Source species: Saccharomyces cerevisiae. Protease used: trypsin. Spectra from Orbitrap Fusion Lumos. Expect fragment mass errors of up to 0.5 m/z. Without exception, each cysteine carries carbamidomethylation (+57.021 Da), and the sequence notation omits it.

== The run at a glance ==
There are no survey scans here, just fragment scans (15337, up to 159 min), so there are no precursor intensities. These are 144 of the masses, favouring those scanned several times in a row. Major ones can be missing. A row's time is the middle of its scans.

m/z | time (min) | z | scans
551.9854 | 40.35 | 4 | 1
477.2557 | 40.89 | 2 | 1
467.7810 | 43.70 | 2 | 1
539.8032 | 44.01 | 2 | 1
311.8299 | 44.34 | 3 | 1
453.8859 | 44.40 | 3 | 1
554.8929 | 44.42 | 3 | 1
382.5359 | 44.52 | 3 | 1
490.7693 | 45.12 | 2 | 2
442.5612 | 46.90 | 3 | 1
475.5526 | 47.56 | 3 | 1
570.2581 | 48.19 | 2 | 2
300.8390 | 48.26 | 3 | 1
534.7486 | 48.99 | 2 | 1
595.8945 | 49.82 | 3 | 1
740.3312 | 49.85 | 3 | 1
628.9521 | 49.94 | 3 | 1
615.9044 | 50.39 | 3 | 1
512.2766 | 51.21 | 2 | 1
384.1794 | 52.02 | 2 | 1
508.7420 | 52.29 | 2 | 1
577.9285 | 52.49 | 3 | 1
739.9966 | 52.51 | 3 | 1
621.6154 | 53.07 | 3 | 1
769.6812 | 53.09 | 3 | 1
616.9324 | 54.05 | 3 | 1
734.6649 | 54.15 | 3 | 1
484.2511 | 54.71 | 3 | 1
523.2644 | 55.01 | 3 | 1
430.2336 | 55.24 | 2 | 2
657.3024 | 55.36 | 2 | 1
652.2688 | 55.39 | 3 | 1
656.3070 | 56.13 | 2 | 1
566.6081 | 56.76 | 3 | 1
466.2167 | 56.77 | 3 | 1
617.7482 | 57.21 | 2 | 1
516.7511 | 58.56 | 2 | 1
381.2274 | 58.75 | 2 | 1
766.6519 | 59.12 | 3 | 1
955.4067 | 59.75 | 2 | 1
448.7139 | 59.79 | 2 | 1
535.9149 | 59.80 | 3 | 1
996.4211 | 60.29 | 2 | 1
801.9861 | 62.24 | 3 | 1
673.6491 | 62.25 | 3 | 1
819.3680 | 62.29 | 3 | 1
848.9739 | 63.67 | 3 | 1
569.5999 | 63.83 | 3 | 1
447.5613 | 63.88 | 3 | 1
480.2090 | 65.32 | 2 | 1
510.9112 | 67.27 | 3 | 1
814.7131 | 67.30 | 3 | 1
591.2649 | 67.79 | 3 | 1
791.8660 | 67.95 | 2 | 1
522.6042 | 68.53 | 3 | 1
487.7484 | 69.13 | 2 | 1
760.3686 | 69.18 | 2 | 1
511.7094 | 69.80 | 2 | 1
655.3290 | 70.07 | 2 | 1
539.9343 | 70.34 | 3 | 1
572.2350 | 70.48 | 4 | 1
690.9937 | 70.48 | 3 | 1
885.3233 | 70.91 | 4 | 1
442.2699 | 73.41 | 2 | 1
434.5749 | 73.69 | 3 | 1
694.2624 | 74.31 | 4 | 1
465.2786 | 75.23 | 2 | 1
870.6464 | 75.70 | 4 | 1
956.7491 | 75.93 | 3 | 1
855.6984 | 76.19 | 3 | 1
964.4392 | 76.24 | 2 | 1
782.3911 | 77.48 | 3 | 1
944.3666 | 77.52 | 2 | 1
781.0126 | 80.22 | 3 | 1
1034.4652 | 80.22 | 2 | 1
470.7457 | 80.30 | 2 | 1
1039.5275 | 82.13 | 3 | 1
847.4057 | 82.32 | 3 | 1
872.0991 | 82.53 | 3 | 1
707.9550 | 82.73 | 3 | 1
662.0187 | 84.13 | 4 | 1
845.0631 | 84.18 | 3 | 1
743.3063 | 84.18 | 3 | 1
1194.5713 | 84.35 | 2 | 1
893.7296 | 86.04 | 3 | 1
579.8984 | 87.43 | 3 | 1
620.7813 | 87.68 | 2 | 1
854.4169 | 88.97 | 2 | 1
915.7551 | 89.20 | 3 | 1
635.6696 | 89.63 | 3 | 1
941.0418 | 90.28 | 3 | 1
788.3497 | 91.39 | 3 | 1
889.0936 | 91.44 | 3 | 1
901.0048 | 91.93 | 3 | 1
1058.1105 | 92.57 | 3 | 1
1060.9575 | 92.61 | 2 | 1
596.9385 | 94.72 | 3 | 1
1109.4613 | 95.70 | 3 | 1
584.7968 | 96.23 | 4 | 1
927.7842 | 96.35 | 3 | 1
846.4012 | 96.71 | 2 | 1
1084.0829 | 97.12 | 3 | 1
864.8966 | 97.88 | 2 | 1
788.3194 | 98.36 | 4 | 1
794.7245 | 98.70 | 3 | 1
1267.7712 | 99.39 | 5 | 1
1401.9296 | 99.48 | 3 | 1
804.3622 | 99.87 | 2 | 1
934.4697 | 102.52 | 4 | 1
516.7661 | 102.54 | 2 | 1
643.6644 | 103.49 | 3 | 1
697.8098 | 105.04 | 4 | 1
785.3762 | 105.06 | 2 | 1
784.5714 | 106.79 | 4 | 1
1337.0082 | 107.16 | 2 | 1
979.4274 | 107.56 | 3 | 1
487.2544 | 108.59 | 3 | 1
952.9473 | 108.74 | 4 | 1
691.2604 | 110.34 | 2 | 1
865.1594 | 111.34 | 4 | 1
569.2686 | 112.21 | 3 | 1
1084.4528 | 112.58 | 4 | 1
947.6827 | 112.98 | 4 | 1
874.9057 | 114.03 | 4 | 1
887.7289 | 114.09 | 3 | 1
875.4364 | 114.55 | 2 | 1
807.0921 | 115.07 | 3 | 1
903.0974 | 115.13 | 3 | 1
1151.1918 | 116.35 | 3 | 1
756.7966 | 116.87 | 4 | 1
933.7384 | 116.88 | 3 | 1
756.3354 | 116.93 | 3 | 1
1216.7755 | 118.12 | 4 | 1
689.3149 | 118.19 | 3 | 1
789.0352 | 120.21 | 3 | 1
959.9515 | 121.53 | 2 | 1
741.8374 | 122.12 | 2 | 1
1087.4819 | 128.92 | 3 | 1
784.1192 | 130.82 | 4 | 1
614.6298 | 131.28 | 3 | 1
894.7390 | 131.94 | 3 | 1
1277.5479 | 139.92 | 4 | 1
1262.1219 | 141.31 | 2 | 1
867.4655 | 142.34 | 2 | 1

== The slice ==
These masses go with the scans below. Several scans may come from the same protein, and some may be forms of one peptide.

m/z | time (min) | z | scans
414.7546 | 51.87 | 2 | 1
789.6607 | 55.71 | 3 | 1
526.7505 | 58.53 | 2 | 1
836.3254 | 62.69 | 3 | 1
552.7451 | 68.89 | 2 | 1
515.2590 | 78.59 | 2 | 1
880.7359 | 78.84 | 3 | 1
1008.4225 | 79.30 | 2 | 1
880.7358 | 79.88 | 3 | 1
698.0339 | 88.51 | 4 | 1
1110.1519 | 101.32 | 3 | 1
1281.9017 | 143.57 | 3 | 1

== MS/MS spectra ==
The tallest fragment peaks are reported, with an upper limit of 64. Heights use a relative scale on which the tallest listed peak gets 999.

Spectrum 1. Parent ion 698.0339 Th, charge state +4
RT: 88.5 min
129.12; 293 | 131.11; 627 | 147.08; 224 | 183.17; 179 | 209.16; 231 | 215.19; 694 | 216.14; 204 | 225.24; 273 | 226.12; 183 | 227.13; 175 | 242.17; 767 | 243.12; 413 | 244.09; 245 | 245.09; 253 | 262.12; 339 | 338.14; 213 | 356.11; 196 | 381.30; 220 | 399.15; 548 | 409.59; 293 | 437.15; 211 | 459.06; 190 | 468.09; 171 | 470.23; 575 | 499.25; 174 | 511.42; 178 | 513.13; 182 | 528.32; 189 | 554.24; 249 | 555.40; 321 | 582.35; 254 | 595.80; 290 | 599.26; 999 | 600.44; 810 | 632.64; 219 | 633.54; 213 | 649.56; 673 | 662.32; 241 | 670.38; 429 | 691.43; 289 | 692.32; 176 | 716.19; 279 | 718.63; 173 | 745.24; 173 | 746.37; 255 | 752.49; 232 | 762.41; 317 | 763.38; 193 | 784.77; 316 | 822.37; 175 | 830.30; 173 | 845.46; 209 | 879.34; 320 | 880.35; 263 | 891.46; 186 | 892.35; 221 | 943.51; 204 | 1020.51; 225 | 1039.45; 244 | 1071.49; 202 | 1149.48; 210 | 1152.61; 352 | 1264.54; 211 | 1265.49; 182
Ions assigned: 242.17 is b2 | 262.12 is y2 | 762.41 is y6 | 129.12 is y1-H2O | 691.43 is y5 | 225.24 is b2-NH3 | 245.09 is y2-NH3 | 554.24 is y4 | 1020.51 is y8 | 147.08 is y1 | 1264.54 is y10 or b20 2+ | 1149.48 is y9 | 845.46 is a7 | 1071.49 is b9-H3PO4 | 891.46 is y7
Matches:
- LQVVS[Phospho]HET[Phospho]DINEDEEEAHYEDK	0.99

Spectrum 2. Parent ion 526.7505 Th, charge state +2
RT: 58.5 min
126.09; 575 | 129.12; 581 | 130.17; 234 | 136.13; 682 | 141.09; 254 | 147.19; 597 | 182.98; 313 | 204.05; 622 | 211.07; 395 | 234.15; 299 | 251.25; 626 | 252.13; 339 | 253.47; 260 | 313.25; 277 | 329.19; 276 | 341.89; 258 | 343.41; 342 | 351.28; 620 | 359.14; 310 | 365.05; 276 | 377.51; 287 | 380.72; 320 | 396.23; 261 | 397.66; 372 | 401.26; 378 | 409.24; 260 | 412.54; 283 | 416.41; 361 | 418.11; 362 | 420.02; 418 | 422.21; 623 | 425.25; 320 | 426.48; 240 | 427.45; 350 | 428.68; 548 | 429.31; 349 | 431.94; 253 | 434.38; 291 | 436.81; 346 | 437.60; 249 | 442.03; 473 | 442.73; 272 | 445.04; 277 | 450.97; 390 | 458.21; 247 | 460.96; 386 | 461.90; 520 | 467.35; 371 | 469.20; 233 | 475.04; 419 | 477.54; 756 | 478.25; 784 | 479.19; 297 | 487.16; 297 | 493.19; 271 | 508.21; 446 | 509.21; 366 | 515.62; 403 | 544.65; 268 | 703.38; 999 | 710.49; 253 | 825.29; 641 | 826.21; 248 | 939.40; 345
Ions assigned: 825.29 is y7 | 422.21 is y4 | 204.05 is y2 | 351.28 is y3 | 147.19 is y1 | 129.12 is y1-H2O | 939.40 is y8 | 710.49 is y6 | 826.21 is y7 isotope
Matches:
- LNDCQAFGK	0.99

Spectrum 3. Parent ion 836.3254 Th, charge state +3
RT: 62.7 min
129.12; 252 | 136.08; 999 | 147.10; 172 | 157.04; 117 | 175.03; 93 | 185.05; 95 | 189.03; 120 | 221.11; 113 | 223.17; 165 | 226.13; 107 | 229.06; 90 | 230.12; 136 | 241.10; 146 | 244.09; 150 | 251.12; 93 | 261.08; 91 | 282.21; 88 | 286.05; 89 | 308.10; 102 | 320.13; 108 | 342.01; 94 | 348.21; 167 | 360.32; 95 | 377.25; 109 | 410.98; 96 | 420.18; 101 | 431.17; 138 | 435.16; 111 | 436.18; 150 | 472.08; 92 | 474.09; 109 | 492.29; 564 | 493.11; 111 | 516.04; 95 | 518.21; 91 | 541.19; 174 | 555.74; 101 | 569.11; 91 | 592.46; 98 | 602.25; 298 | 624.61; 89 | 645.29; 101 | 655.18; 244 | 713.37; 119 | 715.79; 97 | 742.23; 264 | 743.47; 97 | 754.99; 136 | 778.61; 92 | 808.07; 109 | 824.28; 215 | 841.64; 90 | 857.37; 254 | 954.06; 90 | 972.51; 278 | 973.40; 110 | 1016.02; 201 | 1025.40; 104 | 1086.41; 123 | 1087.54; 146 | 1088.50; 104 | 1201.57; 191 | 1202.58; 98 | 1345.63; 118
Ions assigned: 136.08 is Y immonium | 492.29 is y5 | 972.51 is y9 | 742.23 is y7 | 857.37 is y8 | 129.12 is y1-H2O | 655.18 is y6 | 147.10 is y1 | 348.21 is y3 | 244.09 is y2-NH3 | 1086.41 is y10 | 221.11 is b2 | 493.11 is y5 isotope | 435.16 is y4 | 973.40 is y9 isotope | 308.10 is b3 | 645.29 is b13-H2O 2+ | 261.08 is y2 | 841.64 is y16 2+
Matches:
- YGSSSNDDSYGSSNNDDSYGSSNK	0.90

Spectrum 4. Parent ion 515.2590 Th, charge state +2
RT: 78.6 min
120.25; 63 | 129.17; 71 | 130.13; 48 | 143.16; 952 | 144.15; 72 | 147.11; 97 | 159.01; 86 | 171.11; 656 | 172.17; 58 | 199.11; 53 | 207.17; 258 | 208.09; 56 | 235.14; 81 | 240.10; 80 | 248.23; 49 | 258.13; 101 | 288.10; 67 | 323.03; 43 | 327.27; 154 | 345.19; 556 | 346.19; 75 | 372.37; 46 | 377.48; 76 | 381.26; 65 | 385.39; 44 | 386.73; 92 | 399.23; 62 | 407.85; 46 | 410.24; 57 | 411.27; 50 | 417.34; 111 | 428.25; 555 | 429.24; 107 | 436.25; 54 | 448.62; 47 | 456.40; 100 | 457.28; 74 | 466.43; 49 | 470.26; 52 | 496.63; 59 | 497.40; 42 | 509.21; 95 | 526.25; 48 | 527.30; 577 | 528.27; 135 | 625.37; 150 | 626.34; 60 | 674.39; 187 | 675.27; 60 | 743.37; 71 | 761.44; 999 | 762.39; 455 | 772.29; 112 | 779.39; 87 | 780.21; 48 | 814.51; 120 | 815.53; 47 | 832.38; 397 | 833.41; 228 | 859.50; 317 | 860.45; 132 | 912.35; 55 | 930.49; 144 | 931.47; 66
Ions assigned: 761.44 is y7-H3PO4 | 143.16 is a2 | 171.11 is b2 | 527.30 is y5-H3PO4 | 345.19 is y3 | 428.25 is y4-H3PO4 | 762.39 is y7-H3PO4 isotope | 832.38 is y8-H3PO4 | 859.50 is y7 | 833.41 is y8-H3PO4 isotope | 674.39 is y6-H3PO4 | 327.27 is y3-H2O | 625.37 is y5 | 930.49 is y8 | 528.27 is y5-H3PO4 isotope | 860.45 is y7 isotope | 772.29 is y6 | 429.24 is y4-H3PO4 isotope | 258.13 is b3 | 147.11 is y1 | 509.21 is y4-NH3 | 386.73 is y6 2+ | 240.10 is b3-H2O | 129.17 is y1-H2O | 931.47 is y8 isotope | 381.26 is y7-H3PO4 2+ | 675.27 is y6-H3PO4 isotope | 626.34 is y5 isotope | 912.35 is y8-H2O | 248.23 is y2 | 526.25 is y4
Matches:
- VASFVT[Phospho]PTK	0.99

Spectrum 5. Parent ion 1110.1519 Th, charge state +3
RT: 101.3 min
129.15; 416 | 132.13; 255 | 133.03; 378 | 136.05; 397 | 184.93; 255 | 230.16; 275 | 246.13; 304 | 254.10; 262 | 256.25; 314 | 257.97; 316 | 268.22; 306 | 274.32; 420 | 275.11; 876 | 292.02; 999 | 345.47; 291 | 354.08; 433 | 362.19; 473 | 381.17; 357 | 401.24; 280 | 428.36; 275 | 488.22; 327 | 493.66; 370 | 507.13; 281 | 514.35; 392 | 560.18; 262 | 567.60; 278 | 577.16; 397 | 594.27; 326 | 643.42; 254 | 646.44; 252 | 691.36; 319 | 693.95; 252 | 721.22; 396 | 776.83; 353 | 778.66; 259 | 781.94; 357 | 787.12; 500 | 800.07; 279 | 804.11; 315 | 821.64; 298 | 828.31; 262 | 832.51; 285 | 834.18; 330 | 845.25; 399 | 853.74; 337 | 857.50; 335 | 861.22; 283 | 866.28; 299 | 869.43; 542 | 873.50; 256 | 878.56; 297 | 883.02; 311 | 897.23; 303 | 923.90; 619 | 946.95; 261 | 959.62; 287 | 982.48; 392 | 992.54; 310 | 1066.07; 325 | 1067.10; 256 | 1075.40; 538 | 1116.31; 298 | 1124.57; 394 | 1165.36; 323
Ions assigned: no ion series assigned
Matches: no confident match

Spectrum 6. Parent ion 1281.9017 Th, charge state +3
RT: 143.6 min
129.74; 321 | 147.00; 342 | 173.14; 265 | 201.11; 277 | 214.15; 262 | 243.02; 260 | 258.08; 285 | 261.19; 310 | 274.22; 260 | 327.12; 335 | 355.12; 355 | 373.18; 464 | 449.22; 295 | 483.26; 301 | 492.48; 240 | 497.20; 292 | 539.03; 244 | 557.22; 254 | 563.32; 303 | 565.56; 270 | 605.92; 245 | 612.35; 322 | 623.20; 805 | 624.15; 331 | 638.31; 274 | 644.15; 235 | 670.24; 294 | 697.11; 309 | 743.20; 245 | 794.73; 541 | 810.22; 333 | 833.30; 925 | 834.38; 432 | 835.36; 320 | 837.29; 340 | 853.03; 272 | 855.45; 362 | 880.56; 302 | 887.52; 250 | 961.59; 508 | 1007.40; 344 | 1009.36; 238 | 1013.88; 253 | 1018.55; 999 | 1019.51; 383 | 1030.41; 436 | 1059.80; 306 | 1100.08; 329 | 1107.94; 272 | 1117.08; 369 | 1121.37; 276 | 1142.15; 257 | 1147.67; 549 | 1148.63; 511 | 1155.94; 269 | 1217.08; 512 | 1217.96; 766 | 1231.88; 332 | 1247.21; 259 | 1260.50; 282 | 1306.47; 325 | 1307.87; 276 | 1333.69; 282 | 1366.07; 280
Ions assigned: 1018.55 is y11 | 833.30 is y8 | 623.20 is y6 | 1147.67 is y12 | 1217.08 is y23 2+ | 961.59 is y10 | 834.38 is y8 isotope | 1019.51 is y11 isotope | 1117.08 is y21 2+ | 855.45 is b7 | 147.00 is y1 | 837.29 is b7-H2O | 624.15 is y6 isotope | 261.19 is y2 | 1059.80 is y20 2+ | 449.22 is y4 | 1260.50 is y13 | 201.11 is b2 | 173.14 is a2 | 887.52 is y9-NH3
Matches:
- TVS[Phospho]WADDLESGLGAEDDLEQDEQLEGGAPISSTSNK	0.80
- T[Phospho]VSWADDLESGLGAEDDLEQDEQLEGGAPISSTSNK	0.05
Too few site-determining ions to place the modification firmly.

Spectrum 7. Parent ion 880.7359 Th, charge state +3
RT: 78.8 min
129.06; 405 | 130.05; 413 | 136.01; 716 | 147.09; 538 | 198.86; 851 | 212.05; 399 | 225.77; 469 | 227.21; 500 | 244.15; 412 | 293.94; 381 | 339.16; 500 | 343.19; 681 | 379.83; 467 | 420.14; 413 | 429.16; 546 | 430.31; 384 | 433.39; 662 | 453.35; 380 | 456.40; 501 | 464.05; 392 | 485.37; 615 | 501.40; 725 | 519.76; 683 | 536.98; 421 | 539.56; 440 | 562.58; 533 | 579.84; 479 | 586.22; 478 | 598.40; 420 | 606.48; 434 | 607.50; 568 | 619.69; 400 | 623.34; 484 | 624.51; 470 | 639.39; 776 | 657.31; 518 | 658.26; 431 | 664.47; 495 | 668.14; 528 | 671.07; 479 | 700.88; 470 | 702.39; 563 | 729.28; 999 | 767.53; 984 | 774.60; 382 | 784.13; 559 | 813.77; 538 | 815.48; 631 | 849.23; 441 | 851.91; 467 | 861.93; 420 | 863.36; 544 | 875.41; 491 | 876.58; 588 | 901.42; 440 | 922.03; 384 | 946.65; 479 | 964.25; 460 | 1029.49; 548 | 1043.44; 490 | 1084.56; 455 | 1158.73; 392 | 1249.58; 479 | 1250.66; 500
Ions assigned: 136.01 is Y immonium | 485.37 is y4 or b5 | 147.09 is y1 | 875.41 is b9 | 1249.58 is b13 | 539.56 is b11 2+ | 244.15 is b2 | 129.06 is a1 or y1-H2O | 293.94 is b6 2+
Matches:
- RSIAGTDSSDSTAYTTASESS[Phospho]PQLK	0.55
- RSIAGTDSSDSTAYTTASES[Phospho]SPQLK	0.10
Too few site-determining ions to place the modification firmly.

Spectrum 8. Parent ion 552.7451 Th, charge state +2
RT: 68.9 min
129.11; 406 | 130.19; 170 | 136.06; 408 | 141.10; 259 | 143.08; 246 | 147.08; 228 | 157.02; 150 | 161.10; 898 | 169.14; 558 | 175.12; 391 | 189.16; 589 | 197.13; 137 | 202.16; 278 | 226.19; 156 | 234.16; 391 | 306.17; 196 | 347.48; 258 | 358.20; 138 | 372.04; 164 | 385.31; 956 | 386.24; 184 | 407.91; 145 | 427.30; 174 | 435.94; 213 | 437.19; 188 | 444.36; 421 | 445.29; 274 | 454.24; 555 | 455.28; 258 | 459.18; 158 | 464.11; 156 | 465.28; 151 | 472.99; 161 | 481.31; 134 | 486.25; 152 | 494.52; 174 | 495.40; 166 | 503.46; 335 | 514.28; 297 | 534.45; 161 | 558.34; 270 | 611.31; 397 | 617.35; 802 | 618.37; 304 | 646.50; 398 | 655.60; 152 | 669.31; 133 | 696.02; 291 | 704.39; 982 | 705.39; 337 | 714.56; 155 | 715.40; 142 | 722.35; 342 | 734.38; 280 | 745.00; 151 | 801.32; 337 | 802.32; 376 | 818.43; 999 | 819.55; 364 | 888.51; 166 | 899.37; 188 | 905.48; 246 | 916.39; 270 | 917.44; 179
Ions assigned: 818.43 is y7-H3PO4 | 704.39 is y6-H3PO4 | 385.31 is y3 | 161.10 is a2 | 617.35 is y5-H3PO4 | 189.16 is b2 | 454.24 is y4-H3PO4 | 136.06 is Y immonium | 175.12 is y1 | 802.32 is y6 | 819.55 is y7-H3PO4 isotope | 705.39 is y6-H3PO4 isotope | 503.46 is p-H3PO4 2+ | 618.37 is y5-H3PO4 isotope | 916.39 is y7 | 905.48 is y8-H3PO4 | 899.37 is y7-NH3 | 386.24 is y3 isotope | 917.44 is y7 isotope | 358.20 is y5 2+
Matches:
- TSNSYS[Phospho]PLR	0.80

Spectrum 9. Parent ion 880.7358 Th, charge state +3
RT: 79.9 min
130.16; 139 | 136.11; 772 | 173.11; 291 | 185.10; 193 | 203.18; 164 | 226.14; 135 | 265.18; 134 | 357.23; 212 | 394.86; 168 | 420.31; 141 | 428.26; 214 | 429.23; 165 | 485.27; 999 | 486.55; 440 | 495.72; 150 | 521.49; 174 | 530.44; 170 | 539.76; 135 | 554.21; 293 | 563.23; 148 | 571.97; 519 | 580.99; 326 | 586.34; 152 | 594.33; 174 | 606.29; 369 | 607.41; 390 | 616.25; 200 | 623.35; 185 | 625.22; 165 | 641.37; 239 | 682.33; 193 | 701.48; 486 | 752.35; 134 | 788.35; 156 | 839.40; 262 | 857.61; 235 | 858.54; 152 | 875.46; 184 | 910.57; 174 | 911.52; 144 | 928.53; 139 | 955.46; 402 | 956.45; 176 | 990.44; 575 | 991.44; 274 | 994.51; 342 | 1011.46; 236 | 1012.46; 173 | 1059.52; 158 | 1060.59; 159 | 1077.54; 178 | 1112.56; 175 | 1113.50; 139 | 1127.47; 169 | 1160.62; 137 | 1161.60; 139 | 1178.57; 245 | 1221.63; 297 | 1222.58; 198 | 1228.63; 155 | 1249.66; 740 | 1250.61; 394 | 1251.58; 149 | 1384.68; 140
Ions assigned: 485.27 is y4 or b5 | 136.11 is Y immonium | 1249.66 is b13 | 990.44 is b10 | 701.48 is b7 | 955.46 is y8 | 1250.61 is b13 isotope | 580.99 is b12-H2O 2+ | 991.44 is b10 isotope | 1178.57 is b12 | 641.37 is y6-H3PO4 | 428.26 is b4 | 357.23 is b3 | 616.25 is b13-H2O 2+ | 875.46 is b9 | 1077.54 is b11 | 956.45 is y8 isotope | 1127.47 is y10 | 394.86 is b8 2+ | 625.22 is b13 2+ | 1059.52 is b11-H2O | 788.35 is b8 | 1228.63 is y11 | 586.34 is b6 | 495.72 is b10 2+ | 928.53 is y9-H3PO4 | 226.14 is b2-H2O
Matches:
- RSIAGTDSSDSTAYTTASESS[Phospho]PQLK	0.75
- RSIAGTDSSDSTAYTTASES[Phospho]SPQLK	0.20
Too few site-determining ions to place the modification firmly.

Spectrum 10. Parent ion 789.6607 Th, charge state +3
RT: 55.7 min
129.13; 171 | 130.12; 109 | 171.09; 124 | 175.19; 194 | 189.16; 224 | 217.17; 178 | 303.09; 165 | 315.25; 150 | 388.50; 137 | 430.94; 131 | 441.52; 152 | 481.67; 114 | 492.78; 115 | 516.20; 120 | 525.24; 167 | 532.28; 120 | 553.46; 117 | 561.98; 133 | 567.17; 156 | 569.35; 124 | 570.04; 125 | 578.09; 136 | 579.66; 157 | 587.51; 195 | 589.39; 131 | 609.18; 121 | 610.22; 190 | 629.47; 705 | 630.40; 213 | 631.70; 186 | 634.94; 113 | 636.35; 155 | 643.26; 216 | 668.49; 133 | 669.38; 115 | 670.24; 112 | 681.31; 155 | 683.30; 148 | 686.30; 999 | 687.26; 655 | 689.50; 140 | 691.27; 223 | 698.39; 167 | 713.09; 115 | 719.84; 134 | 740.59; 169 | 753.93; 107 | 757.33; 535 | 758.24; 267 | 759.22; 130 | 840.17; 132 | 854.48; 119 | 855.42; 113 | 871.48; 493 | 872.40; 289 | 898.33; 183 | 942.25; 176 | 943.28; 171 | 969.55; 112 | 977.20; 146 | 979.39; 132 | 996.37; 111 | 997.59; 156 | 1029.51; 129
Ions assigned: 686.30 is y6 | 629.47 is y5 | 757.33 is y7 | 871.48 is y8 | 872.40 is y8 isotope | 758.24 is y7 isotope | 189.16 is a2 | 630.40 is y5 isotope | 587.51 is y12 2+ | 175.19 is y1 | 217.17 is b2 | 303.09 is y2 | 840.17 is b7 | 1029.51 is y10 | 570.04 is b5 | 532.28 is y4 | 713.09 is b13 2+ | 996.37 is b9-H3PO4
Matches:
- SEEGS[Phospho]RNS[Phospho]SVGSSANAGPTQQR isolated at M+1	0.20
- SEEGS[Phospho]RNSS[Phospho]VGSSANAGPTQQR isolated at M+1	0.20
- SEEGS[Phospho]RNSSVGS[Phospho]SANAGPTQQR isolated at M+1	0.10
- S[Phospho]EEGSRNSS[Phospho]VGSSANAGPTQQR isolated at M+1	0.05
Too few site-determining ions to place the modification firmly.

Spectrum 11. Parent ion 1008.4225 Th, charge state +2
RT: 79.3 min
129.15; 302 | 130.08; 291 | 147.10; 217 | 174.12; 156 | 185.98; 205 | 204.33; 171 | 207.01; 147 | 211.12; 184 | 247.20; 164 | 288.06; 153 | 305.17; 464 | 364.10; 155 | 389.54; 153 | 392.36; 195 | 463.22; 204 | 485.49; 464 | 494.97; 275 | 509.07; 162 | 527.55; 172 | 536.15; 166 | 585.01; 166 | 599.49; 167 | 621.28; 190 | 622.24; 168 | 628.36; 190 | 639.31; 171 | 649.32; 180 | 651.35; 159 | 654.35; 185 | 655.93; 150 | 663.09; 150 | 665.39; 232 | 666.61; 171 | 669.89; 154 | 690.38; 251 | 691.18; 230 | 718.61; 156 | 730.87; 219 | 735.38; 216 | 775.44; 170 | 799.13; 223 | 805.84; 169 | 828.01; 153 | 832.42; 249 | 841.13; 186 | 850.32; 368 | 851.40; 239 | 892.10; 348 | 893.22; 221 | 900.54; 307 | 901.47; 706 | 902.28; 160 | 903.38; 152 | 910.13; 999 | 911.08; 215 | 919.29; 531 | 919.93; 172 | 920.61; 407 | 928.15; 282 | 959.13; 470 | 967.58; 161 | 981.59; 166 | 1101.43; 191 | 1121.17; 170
Ions assigned: 901.47 is y9 | 919.29 is b8-H3PO4 | 959.13 is p-H3PO4 2+ | 305.17 is y3 | 850.32 is b7 | 900.54 is y10-H3PO4 | 129.15 is a1 | 690.38 is y8-H3PO4 | 832.42 is b7-H2O | 851.40 is b7 isotope | 147.10 is y1 | 735.38 is b6 | 463.22 is y5 | 392.36 is y4 | 621.28 is y7 | 902.28 is y9 isotope
Matches:
- RVNDSYDS[Phospho]PLS[Phospho]GTASTGK isolated at M+1	0.85
- RVNDSYDS[Phospho]PLSGT[Phospho]ASTGK isolated at M+1	0.10
Too few site-determining ions to place the modification firmly.

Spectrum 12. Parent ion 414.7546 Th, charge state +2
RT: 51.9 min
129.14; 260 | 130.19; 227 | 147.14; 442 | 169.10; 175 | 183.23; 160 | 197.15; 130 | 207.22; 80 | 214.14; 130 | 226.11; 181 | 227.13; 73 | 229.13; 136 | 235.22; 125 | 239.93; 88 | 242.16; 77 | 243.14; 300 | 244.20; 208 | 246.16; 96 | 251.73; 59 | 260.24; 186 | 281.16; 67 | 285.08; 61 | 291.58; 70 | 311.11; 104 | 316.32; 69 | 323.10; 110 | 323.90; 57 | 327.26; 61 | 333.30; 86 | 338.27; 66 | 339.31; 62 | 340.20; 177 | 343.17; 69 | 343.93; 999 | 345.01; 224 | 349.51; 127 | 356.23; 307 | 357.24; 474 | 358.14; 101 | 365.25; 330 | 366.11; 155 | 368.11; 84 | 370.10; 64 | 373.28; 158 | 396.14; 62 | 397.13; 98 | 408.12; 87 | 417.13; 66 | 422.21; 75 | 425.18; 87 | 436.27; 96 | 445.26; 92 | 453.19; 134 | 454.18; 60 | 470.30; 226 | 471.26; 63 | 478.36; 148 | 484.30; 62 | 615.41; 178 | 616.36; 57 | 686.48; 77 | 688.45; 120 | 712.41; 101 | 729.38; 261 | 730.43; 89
Ions assigned: 147.14 is y1 | 365.25 is y6 2+ | 356.23 is y3-NH3 | 243.14 is y2-NH3 | 729.38 is y6 | 129.14 is y1-H2O | 260.24 is y2 | 615.41 is y5 | 373.28 is y3 | 197.15 is b2-NH3 | 214.14 is b2 | 311.11 is b3-NH3 | 712.41 is y6-NH3 | 730.43 is y6 isotope | 242.16 is y2-H2O | 484.30 is y4-NH3 | 616.36 is y5 isotope
Matches:
- VNNQLIK	0.85

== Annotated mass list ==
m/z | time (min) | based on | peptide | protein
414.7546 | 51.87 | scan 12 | VNNQLIK | RPL9A (or a close relative)
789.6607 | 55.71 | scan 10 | SEEGS[Phospho]RNS[Phospho]SVGSSANAGPTQQR isolated at M+1 (only a guess) | DIG1, if the peptide is right
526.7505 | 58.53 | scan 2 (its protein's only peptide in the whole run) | LNDCQAFGK | RIB3 (rests on one peptide)
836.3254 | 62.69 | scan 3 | YGSSSNDDSYGSSNNDDSYGSSNK | DDR48
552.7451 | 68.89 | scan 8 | TSNSYS[Phospho]PLR (uncertain) | GYP1, if the peptide is right
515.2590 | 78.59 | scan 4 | VASFVT[Phospho]PTK | GYP1
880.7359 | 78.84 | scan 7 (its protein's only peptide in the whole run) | RSIAGTDSSDSTAYTTASESS[Phospho]PQLK (uncertain) | OXR1, if the peptide is right (rests on one peptide)
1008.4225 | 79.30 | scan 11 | RVNDSYDS[Phospho]PLS[Phospho]GTASTGK isolated at M+1 (site uncertain) | DIG1
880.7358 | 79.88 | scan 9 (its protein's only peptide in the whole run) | RSIAGTDSSDSTAYTTASESS[Phospho]PQLK (site uncertain) | OXR1 (rests on one peptide)
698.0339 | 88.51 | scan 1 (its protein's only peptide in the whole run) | LQVVS[Phospho]HET[Phospho]DINEDEEEAHYEDK | LYP1 (rests on one peptide)
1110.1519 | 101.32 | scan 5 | unlabelled | -
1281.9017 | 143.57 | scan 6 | TVS[Phospho]WADDLESGLGAEDDLEQDEQLEGGAPISSTSNK (site uncertain) | KEX1